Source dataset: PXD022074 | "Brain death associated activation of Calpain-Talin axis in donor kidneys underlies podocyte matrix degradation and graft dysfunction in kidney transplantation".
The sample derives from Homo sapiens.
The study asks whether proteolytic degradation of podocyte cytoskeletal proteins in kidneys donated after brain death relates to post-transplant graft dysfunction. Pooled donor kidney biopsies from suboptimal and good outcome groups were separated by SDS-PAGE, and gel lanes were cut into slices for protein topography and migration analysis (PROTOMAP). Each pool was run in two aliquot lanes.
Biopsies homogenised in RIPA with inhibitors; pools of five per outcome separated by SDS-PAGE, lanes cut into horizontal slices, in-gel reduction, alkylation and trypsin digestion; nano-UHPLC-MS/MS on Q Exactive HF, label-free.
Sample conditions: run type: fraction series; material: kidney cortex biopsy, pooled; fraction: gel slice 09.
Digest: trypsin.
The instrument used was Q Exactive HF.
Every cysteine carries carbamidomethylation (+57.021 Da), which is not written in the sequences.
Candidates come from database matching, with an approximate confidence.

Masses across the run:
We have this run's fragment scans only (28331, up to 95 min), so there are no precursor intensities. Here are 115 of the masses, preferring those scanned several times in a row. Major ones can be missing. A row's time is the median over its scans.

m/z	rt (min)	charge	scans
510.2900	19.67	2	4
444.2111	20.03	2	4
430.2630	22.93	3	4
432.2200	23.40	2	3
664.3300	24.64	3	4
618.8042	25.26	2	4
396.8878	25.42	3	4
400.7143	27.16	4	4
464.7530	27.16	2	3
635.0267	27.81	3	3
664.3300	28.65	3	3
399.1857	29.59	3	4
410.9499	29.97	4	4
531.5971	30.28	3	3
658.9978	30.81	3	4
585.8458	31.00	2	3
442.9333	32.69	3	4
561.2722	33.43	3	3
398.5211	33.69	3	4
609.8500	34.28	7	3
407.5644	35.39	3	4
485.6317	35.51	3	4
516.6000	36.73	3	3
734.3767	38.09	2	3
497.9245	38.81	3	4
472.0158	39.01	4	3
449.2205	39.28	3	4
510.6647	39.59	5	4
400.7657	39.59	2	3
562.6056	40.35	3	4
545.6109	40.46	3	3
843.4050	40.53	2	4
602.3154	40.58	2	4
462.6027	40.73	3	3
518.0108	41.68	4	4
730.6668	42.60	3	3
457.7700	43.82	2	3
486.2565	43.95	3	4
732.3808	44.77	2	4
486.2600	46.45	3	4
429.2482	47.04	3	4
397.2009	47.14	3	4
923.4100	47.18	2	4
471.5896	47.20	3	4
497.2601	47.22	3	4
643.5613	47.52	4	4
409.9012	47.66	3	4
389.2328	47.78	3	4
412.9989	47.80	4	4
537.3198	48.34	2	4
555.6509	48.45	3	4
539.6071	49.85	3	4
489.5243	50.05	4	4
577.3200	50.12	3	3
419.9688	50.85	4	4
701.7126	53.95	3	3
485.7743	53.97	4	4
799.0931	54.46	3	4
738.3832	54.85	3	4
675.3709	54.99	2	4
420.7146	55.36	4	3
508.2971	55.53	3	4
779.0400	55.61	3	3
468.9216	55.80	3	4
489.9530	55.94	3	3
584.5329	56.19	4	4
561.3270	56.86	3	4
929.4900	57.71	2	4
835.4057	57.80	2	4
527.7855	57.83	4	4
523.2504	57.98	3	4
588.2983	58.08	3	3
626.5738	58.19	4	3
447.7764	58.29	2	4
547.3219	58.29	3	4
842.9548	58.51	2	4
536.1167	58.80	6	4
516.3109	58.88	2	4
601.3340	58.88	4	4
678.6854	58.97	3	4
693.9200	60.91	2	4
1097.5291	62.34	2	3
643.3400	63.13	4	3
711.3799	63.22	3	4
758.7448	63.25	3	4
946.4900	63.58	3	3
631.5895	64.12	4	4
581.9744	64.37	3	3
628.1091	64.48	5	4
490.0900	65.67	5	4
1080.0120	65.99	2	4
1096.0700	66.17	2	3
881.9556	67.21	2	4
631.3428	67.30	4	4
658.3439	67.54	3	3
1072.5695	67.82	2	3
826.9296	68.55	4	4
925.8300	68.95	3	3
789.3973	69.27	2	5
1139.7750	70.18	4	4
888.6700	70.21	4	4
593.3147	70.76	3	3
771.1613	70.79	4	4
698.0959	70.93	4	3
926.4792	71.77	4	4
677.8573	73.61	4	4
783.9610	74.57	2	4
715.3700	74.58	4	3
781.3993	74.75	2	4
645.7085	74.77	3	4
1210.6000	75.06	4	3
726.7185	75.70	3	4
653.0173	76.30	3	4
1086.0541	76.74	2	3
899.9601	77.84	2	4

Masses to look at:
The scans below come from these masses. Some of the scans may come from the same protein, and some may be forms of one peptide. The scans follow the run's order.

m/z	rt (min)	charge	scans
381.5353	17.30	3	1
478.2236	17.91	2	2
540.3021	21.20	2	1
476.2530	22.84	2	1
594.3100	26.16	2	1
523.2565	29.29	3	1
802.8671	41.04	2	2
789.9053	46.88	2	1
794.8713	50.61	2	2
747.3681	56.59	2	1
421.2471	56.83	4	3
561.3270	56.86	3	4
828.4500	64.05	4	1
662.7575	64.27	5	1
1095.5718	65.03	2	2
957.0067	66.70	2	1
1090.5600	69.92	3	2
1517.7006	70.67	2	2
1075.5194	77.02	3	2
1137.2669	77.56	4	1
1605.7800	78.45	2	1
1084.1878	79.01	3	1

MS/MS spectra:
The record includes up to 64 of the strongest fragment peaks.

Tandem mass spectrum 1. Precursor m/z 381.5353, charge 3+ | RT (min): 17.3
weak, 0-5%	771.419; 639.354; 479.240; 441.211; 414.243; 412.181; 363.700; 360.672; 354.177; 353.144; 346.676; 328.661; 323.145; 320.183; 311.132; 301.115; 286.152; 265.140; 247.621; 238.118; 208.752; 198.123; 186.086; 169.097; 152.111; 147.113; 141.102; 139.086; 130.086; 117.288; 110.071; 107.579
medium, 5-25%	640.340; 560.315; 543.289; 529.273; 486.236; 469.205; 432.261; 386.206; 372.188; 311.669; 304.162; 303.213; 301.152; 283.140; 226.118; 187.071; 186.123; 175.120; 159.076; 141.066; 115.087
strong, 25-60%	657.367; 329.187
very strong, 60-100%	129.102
Rank 1: GKDANPQERK - very strong
From: Scinderin (SCIN, Q9Y6U3)
Explained peaks:
- y1, 147.11
- y2, 303.21
- y2^2+, 152.11
- y3, 432.26
- y4, 560.32
- y5, 657.37
- y5^2+, 329.19
- y6, 771.42
- y6^2+, 386.21
- y8^2+, 479.24
- y9^2+, 543.29
- b2, 186.12
- b3, 301.15
- b4, 372.19
- b5, 486.24
- y1-H2O, 129.10
- y1-NH3, 130.09
- y3-H2O, 414.24
- y5-H2O, 639.35
- y5-NH3, 640.34
- y5-H2O^2+, 320.18
- b2-NH3, 169.10
- b3-H2O, 283.14
- b4-H2O, 354.18
- b5-NH3, 469.21
- b8-NH3^2+, 412.18
- DA-CO internal, 159.08
- AN internal, 186.09
- DA internal, 187.07
- PQ-CO internal, 198.12
- PQ internal, 226.12
- ER internal, 286.15
- DAN internal, 301.12

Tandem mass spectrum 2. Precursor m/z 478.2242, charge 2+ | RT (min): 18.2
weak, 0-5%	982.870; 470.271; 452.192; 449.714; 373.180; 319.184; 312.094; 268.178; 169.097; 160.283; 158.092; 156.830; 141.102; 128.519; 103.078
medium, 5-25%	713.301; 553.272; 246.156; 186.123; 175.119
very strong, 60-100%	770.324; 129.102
Rank 1: GKGCYNTR - very strong
From: ATP-dependent RNA helicase DDX1 (DDX1, Q92499)
Explained peaks:
- y1, 175.12
- y4, 553.27
- y5, 713.30
- y6, 770.32
- y7^2+, 449.71
- b2, 186.12
- y1-NH3, 158.09
- y3-NH3, 373.18
- b2-NH3, 169.10

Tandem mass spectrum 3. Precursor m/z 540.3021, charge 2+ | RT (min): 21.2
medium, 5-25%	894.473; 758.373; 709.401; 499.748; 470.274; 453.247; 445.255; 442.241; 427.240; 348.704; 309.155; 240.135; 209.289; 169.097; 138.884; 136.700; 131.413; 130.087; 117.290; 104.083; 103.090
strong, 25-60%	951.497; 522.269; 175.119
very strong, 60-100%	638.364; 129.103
Rank 1: KGGQAPAPPTR - very strong
From: Scinderin (SCIN, Q9Y6U3)
Explained peaks:
- y1, 175.12
- y4, 470.27
- y6, 638.36
- y7, 709.40
- y9, 894.47
- y10, 951.50
- b5, 442.24
- b10^2+, 453.25
- b2-NH3, 169.10
- b6-NH3, 522.27
- APA internal, 240.14

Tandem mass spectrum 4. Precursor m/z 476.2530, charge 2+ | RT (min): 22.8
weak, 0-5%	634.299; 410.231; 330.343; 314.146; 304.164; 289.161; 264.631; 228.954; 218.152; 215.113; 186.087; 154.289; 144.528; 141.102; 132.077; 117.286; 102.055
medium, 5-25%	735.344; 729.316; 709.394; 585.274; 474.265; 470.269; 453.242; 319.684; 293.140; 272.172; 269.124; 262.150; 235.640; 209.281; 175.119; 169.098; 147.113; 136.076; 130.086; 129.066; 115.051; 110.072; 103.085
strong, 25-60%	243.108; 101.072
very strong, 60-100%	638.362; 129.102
Compared with scan 3, the neutral mass is about 128.10 Da lighter. Shared peaks include scan 3's y1, y4, y6 and y7. Shifted by that mass: scan 3's b5 to 314.15 (b4 here).
Rank 1: GGQAPAPPTR - very strong
From: Scinderin (SCIN, Q9Y6U3)
Explained peaks:
- y1, 175.12
- y4, 470.27
- y6, 638.36
- y6^2+, 319.68
- y7, 709.39
- b2, 115.05
- b3, 243.11
- b4, 314.15
- y4-NH3, 453.24
- y5-H2O^2+, 262.15
- y8-H2O^2+, 410.23
- a3, 215.11
- AP-CO internal, 141.10
- AP internal, 169.10
- GQ internal, 186.09
- imm. Q, 101.07

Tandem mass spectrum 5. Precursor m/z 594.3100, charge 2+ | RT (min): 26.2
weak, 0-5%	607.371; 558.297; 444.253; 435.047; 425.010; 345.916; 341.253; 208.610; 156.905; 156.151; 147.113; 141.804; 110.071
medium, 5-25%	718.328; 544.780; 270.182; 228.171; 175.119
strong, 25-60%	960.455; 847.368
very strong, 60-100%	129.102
Rank 1: VKLECNPTAR - strong
From: Rap1 GTPase-activating protein 1 (RAP1GAP, P47736)
Explained peaks:
- y1, 175.12
- y4, 444.25
- y5, 558.30
- y6, 718.33
- y7, 847.37
- y8, 960.46
- y9^2+, 544.78
- b2, 228.17
- b3, 341.25

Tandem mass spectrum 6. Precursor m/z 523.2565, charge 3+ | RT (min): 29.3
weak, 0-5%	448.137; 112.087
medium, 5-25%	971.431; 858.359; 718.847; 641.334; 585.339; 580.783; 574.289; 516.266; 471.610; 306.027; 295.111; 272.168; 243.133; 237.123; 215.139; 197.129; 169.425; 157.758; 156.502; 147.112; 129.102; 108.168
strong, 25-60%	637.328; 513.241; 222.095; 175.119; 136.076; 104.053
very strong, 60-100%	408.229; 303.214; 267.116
Rank 1: MYLETDPSGRDKR - very strong
From: Scinderin (SCIN, Q9Y6U3)
Explained peaks:
- y1, 175.12
- y2, 303.21
- y7^2+, 408.23
- y9^2+, 516.27
- y10^2+, 580.78
- y11^2+, 637.33
- b2, 295.11
- a2, 267.12
- LE-CO internal, 215.14
- LE internal, 243.13
- PSGRD internal, 513.24
- PSGRDK internal, 641.33
- imm. M, 104.05
- imm. R-NH3, 112.09
- imm. Y, 136.08

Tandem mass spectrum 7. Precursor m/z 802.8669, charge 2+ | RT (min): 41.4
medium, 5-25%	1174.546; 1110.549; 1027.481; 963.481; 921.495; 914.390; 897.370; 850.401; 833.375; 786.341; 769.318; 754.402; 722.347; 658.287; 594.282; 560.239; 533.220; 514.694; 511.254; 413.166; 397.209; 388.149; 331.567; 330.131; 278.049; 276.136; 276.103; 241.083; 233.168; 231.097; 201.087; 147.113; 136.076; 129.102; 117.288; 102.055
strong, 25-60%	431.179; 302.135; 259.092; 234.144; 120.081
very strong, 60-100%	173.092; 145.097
Rank 1: TAEEFLQQM[+15.9949]NYSK - very strong
From: Scinderin (SCIN, Q9Y6U3)
Explained peaks:
- y1, 147.11
- y2, 234.14
- y3, 397.21
- y4, 511.25
- y5, 658.29
- y6, 786.34
- y7, 914.39
- y8, 1027.48
- y9, 1174.55
- b2, 173.09
- b3, 302.14
- b4, 431.18
- y1-H2O, 129.10
- y6-CH4SO, 722.35
- y6-NH3, 769.32
- y7-CH4SO, 850.40
- y7-NH3, 897.37
- y9-CH4SO, 1110.55
- b4-H2O, 413.17
- b5-H2O, 560.24
- a2, 145.10
- AE internal, 201.09
- EE-CO internal, 231.10
- EE-H2O internal, 241.08
- EE internal, 259.09
- QM[+15.9949] internal, 276.10
- AEE internal, 330.13
- imm. E, 102.06
- imm. F, 120.08
- imm. Y, 136.08

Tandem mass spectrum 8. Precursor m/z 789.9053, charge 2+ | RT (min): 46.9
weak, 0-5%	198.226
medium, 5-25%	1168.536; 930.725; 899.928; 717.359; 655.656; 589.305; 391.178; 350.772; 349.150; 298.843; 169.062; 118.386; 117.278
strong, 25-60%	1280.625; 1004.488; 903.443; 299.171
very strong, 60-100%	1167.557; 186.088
Rank 1: GQIIYTWQGANATR - very strong
From: Scinderin (SCIN, Q9Y6U3)
Explained peaks:
- y6, 589.31
- y7, 717.36
- y8, 903.44
- y9, 1004.49
- y10, 1167.56
- y11, 1280.63
- b2, 186.09
- b3, 299.17
- b2-NH3, 169.06

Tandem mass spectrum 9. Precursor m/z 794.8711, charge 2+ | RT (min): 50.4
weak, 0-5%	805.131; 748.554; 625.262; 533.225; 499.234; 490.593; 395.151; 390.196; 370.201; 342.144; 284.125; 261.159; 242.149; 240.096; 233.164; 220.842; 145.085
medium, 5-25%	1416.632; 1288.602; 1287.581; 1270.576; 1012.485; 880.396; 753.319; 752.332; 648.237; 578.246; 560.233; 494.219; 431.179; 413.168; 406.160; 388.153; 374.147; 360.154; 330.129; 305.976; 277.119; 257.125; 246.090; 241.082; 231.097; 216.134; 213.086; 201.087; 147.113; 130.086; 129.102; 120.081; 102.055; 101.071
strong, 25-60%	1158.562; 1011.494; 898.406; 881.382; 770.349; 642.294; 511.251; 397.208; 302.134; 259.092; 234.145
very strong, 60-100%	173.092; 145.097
Against scan 7, this peptide measures about 15.99 Da lighter. Recurring here: that scan's b2, b3, b4, y1, y2, y3 and y4. Shifted by that mass: scan 7's y5 to 642.29, y6 to 770.35, y7 to 898.41, y8 to 1011.49, y9 to 1158.56.
Rank 1: TAEEFLQQMNYSK - very strong
From: Scinderin (SCIN, Q9Y6U3)
Explained peaks:
- y1, 147.11
- y2, 234.15
- y3, 397.21
- y4, 511.25
- y5, 642.29
- y6, 770.35
- y7, 898.41
- y8, 1011.49
- y9, 1158.56
- b2, 173.09
- b3, 302.13
- b4, 431.18
- b5, 578.25
- y1-H2O, 129.10
- y1-NH3, 130.09
- y2-H2O, 216.13
- y5-NH3, 625.26
- y6-H2O, 752.33
- y6-NH3, 753.32
- y7-H2O, 880.40
- y7-NH3, 881.38
- y10-NH3, 1270.58
- b3-H2O, 284.13
- b4-H2O, 413.17
- b5-H2O, 560.23
- a2, 145.10
- AE internal, 201.09
- EE-CO internal, 231.10
- FL-CO internal, 233.16
- EE-H2O internal, 241.08
- LQ internal, 242.15
- MN internal, 246.09
- QQ internal, 257.13
- EE internal, 259.09
- FL internal, 261.16
- EF internal, 277.12
- AEE internal, 330.13
- QMN internal, 374.15
- EEF-H2O internal, 388.15
- EEF internal, 406.16
- imm. Q, 101.07
- imm. E, 102.06
- imm. F, 120.08

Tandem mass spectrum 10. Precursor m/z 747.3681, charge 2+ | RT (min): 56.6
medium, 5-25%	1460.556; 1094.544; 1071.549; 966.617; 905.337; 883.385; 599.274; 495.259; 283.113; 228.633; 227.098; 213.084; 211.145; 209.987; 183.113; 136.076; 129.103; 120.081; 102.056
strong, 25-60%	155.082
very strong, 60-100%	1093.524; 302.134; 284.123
Rank 1: ATEVPLSWDSFNK - strong
From: Scinderin (SCIN, Q9Y6U3)
Explained peaks:
- y4, 495.26
- y7, 883.39
- y9, 1093.52
- b3, 302.13
- y1-H2O, 129.10
- b2-H2O, 155.08
- b3-H2O, 284.12
- PL internal, 211.15
- imm. E, 102.06
- imm. F, 120.08

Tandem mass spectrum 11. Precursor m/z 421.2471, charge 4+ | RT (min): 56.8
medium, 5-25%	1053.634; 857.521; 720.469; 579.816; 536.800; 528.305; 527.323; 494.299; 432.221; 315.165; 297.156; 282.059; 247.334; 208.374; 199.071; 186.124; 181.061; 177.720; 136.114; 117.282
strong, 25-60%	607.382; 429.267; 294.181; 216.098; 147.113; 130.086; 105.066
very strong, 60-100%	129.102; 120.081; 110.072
Rank 1: VSQGKEPVHLLSLFK - very strong
From: Scinderin (SCIN, Q9Y6U3)
Explained peaks:
- y1, 147.11
- y2, 294.18
- y4, 494.30
- y5, 607.38
- y6, 720.47
- y7, 857.52
- y7^2+, 429.27
- y9, 1053.63
- y9^2+, 527.32
- y14^3+, 528.31
- b3, 315.17
- y1-H2O, 129.10
- y1-NH3, 130.09
- b3-H2O, 297.16
- GK internal, 186.12
- SQ internal, 216.10
- imm. H, 110.07
- imm. F, 120.08

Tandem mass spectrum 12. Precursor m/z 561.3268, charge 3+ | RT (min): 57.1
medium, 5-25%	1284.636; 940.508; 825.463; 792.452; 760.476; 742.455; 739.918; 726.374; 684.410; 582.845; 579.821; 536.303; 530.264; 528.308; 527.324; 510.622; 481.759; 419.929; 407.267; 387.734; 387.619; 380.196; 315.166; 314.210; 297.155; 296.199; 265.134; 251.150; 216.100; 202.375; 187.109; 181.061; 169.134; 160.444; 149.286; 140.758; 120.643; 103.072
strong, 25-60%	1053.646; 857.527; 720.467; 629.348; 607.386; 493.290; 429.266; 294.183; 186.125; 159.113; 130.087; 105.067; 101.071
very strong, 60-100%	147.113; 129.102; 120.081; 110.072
Same neutral mass as scan 11, at another charge and at about the same time. Shared peaks include scan 11's y2, y5, y6, y7, y7^2+, y9, y9^2+ and y14^3+.
Rank 1: VSQGKEPVHLLSLFK - very strong
From: Scinderin (SCIN, Q9Y6U3)
Explained peaks:
- y1, 147.11
- y2, 294.18
- y3, 407.27
- y5, 607.39
- y6, 720.47
- y7, 857.53
- y7^2+, 429.27
- y9, 1053.65
- y9^2+, 527.32
- y12^2+, 684.41
- y14^3+, 528.31
- b2, 187.11
- b3, 315.17
- b7, 726.37
- b8, 825.46
- b9^2+, 481.76
- y1-H2O, 129.10
- y1-NH3, 130.09
- y10-H2O^2+, 582.85
- y13-NH3^2+, 739.92
- b3-H2O, 297.16
- b12-H2O^2+, 629.35
- a2, 159.11
- GK internal, 186.13
- SQ internal, 216.10
- HL internal, 251.15
- LLS-H2O internal, 296.20
- LLS internal, 314.21
- imm. Q, 101.07
- imm. H, 110.07
- imm. F, 120.08

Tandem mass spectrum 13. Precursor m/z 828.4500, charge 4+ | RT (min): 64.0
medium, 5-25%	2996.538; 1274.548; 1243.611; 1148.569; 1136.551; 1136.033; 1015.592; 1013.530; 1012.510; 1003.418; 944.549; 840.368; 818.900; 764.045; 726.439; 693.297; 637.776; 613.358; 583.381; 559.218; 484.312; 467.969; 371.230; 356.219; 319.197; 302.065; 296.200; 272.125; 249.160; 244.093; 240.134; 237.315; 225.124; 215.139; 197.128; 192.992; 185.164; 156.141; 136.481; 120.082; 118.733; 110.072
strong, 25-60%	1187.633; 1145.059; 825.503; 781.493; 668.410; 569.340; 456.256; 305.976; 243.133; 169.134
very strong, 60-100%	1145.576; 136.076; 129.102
Rank 1: IEKLELVPVPQSAHGDFYVGDAYLVLHTAK as its M+1 isotope - strong; else IEKLELVPVPQ[+0.9840]SAHGDFYVGDAYLVLHTAK - very weak
A deamidated peptide is hard to tell from a heavier isotope of the unmodified one.
From: Scinderin (SCIN, Q9Y6U3)
Explained peaks for the first candidate:
- y3, 319.20
- y4, 456.26
- y5, 569.34
- y6, 668.41
- y7, 781.49
- y8, 944.55
- y9, 1015.59
- y11, 1187.63
- y21^2+, 1145.06
- b2, 243.13
- b3, 371.23
- b4, 484.31
- b5, 613.36
- b6, 726.44
- b7, 825.50
- b18^2+, 1012.51
- y1-H2O, 129.10
- y21-NH3^2+, 1136.55
- b2-H2O, 225.12
- a2, 215.14
- VP-CO internal, 169.13
- VP internal, 197.13
- GDA internal, 244.09
- VGD internal, 272.13
- LEL internal, 356.22
- imm. H, 110.07
- imm. F, 120.08
- imm. Y, 136.08

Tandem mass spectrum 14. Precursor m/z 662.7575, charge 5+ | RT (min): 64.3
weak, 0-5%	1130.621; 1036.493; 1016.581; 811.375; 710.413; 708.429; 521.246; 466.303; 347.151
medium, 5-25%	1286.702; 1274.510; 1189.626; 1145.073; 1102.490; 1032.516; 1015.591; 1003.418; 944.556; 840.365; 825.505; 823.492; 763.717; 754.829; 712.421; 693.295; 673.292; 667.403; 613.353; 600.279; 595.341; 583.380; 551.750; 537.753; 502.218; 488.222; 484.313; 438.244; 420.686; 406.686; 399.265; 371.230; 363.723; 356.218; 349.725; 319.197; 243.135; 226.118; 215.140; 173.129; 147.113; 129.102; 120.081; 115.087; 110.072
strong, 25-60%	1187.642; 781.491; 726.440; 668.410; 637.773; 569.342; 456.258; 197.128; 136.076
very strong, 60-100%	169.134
Rank 1: IEKLELVPVPQSAHGDFYVGDAYLVLHTAK - very strong
From: Scinderin (SCIN, Q9Y6U3)
Explained peaks:
- y1, 147.11
- y3, 319.20
- y4, 456.26
- y5, 569.34
- y6, 668.41
- y7, 781.49
- y8, 944.56
- y9, 1015.59
- y10, 1130.62
- y11, 1187.64
- y12, 1286.70
- y19^2+, 1032.52
- y21^2+, 1145.07
- y21^3+, 763.72
- b2, 243.14
- b3, 371.23
- b4, 484.31
- b5, 613.35
- b6, 726.44
- b6^2+, 363.72
- b7, 825.51
- y1-H2O, 129.10
- y4-H2O, 438.24
- b4-H2O, 466.30
- b5-H2O, 595.34
- b6-H2O, 708.43
- a2, 215.14
- VP-CO internal, 169.13
- VP internal, 197.13
- PQ internal, 226.12
- LEL internal, 356.22
- PQSAH internal, 521.25
- imm. H, 110.07
- imm. F, 120.08
- imm. Y, 136.08

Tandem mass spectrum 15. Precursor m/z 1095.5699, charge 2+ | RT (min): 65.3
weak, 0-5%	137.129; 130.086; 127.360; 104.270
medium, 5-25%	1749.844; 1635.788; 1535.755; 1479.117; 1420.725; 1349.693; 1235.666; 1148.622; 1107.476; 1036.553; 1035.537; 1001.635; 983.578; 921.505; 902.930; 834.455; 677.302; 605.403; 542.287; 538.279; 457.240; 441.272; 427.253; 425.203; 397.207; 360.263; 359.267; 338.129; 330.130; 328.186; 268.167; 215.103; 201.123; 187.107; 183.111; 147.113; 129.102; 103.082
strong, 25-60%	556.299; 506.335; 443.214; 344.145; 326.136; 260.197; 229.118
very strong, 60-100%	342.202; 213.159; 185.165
Rank 1: IVEVDVDANSLNSNDVFVLK - very strong
From: Scinderin (SCIN, Q9Y6U3)
Explained peaks:
- y1, 147.11
- y2, 260.20
- y3, 359.27
- y4, 506.34
- y5, 605.40
- y8, 921.51
- y9, 1035.54
- y10, 1148.62
- y11, 1235.67
- y12, 1349.69
- y13, 1420.73
- y14, 1535.76
- y16, 1749.84
- b2, 213.16
- b3, 342.20
- b4, 441.27
- b5, 556.30
- y1-H2O, 129.10
- y1-NH3, 130.09
- b5-H2O, 538.28
- a2, 185.17
- SL-H2O internal, 183.11
- VD-CO internal, 187.11
- SL internal, 201.12
- VD internal, 215.10
- VE internal, 229.12
- EVD-H2O internal, 326.14
- VEV internal, 328.19
- DVD internal, 330.13
- EVD internal, 344.15
- VEVD internal, 443.21

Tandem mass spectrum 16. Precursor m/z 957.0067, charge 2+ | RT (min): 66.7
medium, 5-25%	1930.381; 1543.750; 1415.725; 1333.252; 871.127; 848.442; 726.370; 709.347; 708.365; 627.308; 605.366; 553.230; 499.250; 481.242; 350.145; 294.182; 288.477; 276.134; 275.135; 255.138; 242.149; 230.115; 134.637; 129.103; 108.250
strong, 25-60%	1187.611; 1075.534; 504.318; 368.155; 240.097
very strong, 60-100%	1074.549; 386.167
Rank 1: [+42.0106]-NTQIQVLPEGGETPIFK - strong
From: Scinderin (SCIN, Q9Y6U3)
Explained peaks:
- y2, 294.18
- y4, 504.32
- y5, 605.37
- y8, 848.44
- y10, 1074.55
- y11, 1187.61
- b3, 386.17
- b4, 499.25
- b5, 627.31
- b6, 726.37
- y1-H2O, 129.10
- b2-H2O, 240.10
- b3-H2O, 368.16
- b4-H2O, 481.24
- b6-H2O, 708.37
- b6-NH3, 709.35
- a2, 230.12
- QI internal, 242.15

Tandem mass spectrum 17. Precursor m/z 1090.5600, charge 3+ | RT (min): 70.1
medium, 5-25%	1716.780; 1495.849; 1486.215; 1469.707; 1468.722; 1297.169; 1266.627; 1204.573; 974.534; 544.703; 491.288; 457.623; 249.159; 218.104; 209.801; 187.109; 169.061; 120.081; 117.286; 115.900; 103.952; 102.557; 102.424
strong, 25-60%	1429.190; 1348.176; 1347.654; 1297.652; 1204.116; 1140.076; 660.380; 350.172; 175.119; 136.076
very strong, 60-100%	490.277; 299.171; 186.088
Rank 1: GQIIYTWQGANATRDELTTSAFLTVQLDR as its M+1 isotope - strong
From: Scinderin (SCIN, Q9Y6U3)
Explained peaks:
- y1, 175.12
- y21^2+, 1140.08
- y22^2+, 1204.12
- y23^2+, 1297.17
- y24^2+, 1347.65
- y25^2+, 1429.19
- b2, 186.09
- b3, 299.17
- y8-NH3, 974.53
- b2-NH3, 169.06
- b22-NH3^2+, 1204.57
- IIYT internal, 491.29
- imm. F, 120.08
- imm. Y, 136.08

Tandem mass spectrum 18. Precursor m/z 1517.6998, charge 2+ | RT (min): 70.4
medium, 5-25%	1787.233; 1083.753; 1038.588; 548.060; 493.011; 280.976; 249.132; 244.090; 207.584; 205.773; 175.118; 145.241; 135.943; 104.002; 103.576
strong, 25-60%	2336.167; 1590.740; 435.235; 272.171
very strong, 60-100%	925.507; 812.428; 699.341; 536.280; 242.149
Rank 1: IQVDQNSYGEFYGGDCYIILYTYPR - strong
From: Scinderin (SCIN, Q9Y6U3)
Explained peaks:
- y1, 175.12
- y2, 272.17
- y3, 435.24
- y4, 536.28
- y5, 699.34
- y6, 812.43
- y7, 925.51
- y8, 1038.59
- y13, 1590.74
- b2, 242.15
- DQ internal, 244.09

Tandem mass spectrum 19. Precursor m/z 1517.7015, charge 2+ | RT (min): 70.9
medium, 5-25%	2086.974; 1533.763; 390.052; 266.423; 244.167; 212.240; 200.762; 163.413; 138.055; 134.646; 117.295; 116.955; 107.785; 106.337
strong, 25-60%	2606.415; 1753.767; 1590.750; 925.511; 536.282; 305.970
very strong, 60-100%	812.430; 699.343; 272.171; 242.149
The same precursor as scan 18 and at about the same time. The peaks in common include scan 18's b2, y2, y4, y5, y6, y7 and y13.
Rank 1: IQVDQNSYGEFYGGDCYIILYTYPR - strong
From: Scinderin (SCIN, Q9Y6U3)
Explained peaks:
- y2, 272.17
- y4, 536.28
- y5, 699.34
- y6, 812.43
- y7, 925.51
- y13, 1590.75
- y17, 2086.97
- b2, 242.15

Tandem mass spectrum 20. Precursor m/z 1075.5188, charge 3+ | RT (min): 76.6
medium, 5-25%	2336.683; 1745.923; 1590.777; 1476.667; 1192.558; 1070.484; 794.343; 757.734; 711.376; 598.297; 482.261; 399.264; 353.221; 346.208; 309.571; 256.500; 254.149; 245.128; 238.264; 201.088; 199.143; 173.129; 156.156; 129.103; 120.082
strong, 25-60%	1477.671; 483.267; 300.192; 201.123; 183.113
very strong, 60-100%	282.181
Rank 1: VTVVAEENPFSMAM[+15.9949]LLSEECFILDHGAAK - weak; else VTVVAEENPFSM[+15.9949]AMLLSEECFILDHGAAK - weak
The site of the modification is ambiguous.
From: Scinderin (SCIN, Q9Y6U3)
Explained peaks for the first candidate:
- y4, 346.21
- y5, 483.27
- y6, 598.30
- y7, 711.38
- y13, 1476.67
- b2, 201.12
- b3, 300.19
- b4, 399.26
- y1-H2O, 129.10
- b2-H2O, 183.11
- b3-H2O, 282.18
- a2, 173.13
- VV internal, 199.14
- AE internal, 201.09
- PF internal, 245.13
- imm. F, 120.08

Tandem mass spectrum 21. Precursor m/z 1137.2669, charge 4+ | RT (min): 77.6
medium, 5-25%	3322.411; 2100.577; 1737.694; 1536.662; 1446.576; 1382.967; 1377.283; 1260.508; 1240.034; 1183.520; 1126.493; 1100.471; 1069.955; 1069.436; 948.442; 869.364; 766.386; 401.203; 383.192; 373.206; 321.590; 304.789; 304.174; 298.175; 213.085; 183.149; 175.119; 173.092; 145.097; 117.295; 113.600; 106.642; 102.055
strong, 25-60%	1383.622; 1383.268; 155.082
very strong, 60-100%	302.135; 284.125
Rank 1: ATEVPLSWDSFNKGDCFIIDLGTEIYQWCGSSCNKYER - strong
From: Scinderin (SCIN, Q9Y6U3)
Explained peaks:
- y1, 175.12
- y9, 1100.47
- y10, 1260.51
- y11, 1446.58
- y13, 1737.69
- y13^2+, 869.36
- y17^2+, 1069.44
- y19^2+, 1183.52
- y20^2+, 1240.03
- b2, 173.09
- b3, 302.14
- b4, 401.20
- b2-H2O, 155.08
- b3-H2O, 284.13
- b4-H2O, 383.19
- a2, 145.10
- a4, 373.21
- PLS internal, 298.18
- imm. E, 102.06

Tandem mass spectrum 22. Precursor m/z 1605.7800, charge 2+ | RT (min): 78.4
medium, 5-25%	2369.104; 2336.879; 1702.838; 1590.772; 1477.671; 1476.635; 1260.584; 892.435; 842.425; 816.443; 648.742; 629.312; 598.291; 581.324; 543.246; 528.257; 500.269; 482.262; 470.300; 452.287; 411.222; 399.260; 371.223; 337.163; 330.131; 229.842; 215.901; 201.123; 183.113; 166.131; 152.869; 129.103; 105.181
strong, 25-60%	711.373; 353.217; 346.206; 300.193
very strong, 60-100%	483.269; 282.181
Rank 1: VTVVAEENPFSMAMLLSEECFILDHGAAK as its M+2 isotope - strong
From: Scinderin (SCIN, Q9Y6U3)
Explained peaks:
- y4, 346.21
- y5, 483.27
- y6, 598.29
- y7, 711.37
- y11, 1260.58
- y15, 1702.84
- b2, 201.12
- b3, 300.19
- b4, 399.26
- b5, 470.30
- b8, 842.43
- y1-H2O, 129.10
- b2-H2O, 183.11
- b3-H2O, 282.18
- b5-H2O, 452.29
- b6-H2O, 581.32
- AEE internal, 330.13
- HGAA internal, 337.16

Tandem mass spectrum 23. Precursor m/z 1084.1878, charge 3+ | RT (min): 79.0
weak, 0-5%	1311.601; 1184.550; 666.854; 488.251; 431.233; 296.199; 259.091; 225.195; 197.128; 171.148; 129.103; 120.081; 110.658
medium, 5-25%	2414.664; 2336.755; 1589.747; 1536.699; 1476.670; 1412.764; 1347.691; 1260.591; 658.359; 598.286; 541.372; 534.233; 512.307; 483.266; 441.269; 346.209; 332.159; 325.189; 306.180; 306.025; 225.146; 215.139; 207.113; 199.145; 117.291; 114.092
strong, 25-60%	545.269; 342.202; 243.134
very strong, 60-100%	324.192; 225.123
Rank 1: [+42.0106]-VTVVAEENPFSMAMLLSEECFILDHGAAK - weak
From: Scinderin (SCIN, Q9Y6U3), if the peptide is right
Explained peaks:
- y4, 346.21
- y5, 483.27
- y6, 598.29
- y11, 1260.59
- y13, 1476.67
- y14, 1589.75
- b2, 243.13
- b3, 342.20
- b4, 441.27
- b5, 512.31
- y1-H2O, 129.10
- b2-H2O, 225.12
- b3-H2O, 324.19
- a1, 114.09
- a2, 215.14
- VV-CO internal, 171.15
- VV internal, 199.15
- EE internal, 259.09
- PFS internal, 332.16
- PFSMA internal, 534.23
- imm. F, 120.08

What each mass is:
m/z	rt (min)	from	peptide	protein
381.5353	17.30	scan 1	GKDANPQERK	SCIN
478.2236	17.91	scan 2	GKGCYNTR	DDX1
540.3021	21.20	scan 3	KGGQAPAPPTR	SCIN
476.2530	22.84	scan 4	GGQAPAPPTR	SCIN
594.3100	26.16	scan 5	VKLECNPTAR	RAP1GAP
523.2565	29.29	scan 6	MYLETDPSGRDKR	SCIN
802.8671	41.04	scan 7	TAEEFLQQM[+15.9949]NYSK	SCIN
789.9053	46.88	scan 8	GQIIYTWQGANATR	SCIN
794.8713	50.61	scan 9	TAEEFLQQMNYSK	SCIN
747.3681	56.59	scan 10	ATEVPLSWDSFNK	SCIN
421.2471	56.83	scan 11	VSQGKEPVHLLSLFK	SCIN
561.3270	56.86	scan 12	VSQGKEPVHLLSLFK	SCIN
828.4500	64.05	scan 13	IEKLELVPVPQSAHGDFYVGDAYLVLHTAK as its M+1 isotope	SCIN
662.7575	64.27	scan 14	IEKLELVPVPQSAHGDFYVGDAYLVLHTAK	SCIN
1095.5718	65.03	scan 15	IVEVDVDANSLNSNDVFVLK	SCIN
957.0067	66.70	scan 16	[+42.0106]-NTQIQVLPEGGETPIFK	SCIN
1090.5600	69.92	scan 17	GQIIYTWQGANATRDELTTSAFLTVQLDR as its M+1 isotope	SCIN
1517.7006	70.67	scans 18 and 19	IQVDQNSYGEFYGGDCYIILYTYPR	SCIN
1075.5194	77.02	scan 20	VTVVAEENPFSMAM[+15.9949]LLSEECFILDHGAAK (site uncertain)	SCIN
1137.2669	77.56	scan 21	ATEVPLSWDSFNKGDCFIIDLGTEIYQWCGSSCNKYER	SCIN
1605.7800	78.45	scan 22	VTVVAEENPFSMAMLLSEECFILDHGAAK as its M+2 isotope	SCIN
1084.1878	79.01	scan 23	[+42.0106]-VTVVAEENPFSMAMLLSEECFILDHGAAK (only a guess)	SCIN, if the peptide is right

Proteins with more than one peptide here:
- Scans 1, 3, 4, 6, 7, 8, 9, 10, 11, 12, 13, 14, 15, 16, 17, 18, 19, 20, 21 and 22: 15 peptides of Scinderin (SCIN, Q9Y6U3). These scans cover residues 24-53, 150-187, 263-291, 298-307, 312-341, 409-462, 473-487, 501-511, 525-544 and 676-688 of its 715 residues. Scan 23 may belong here too.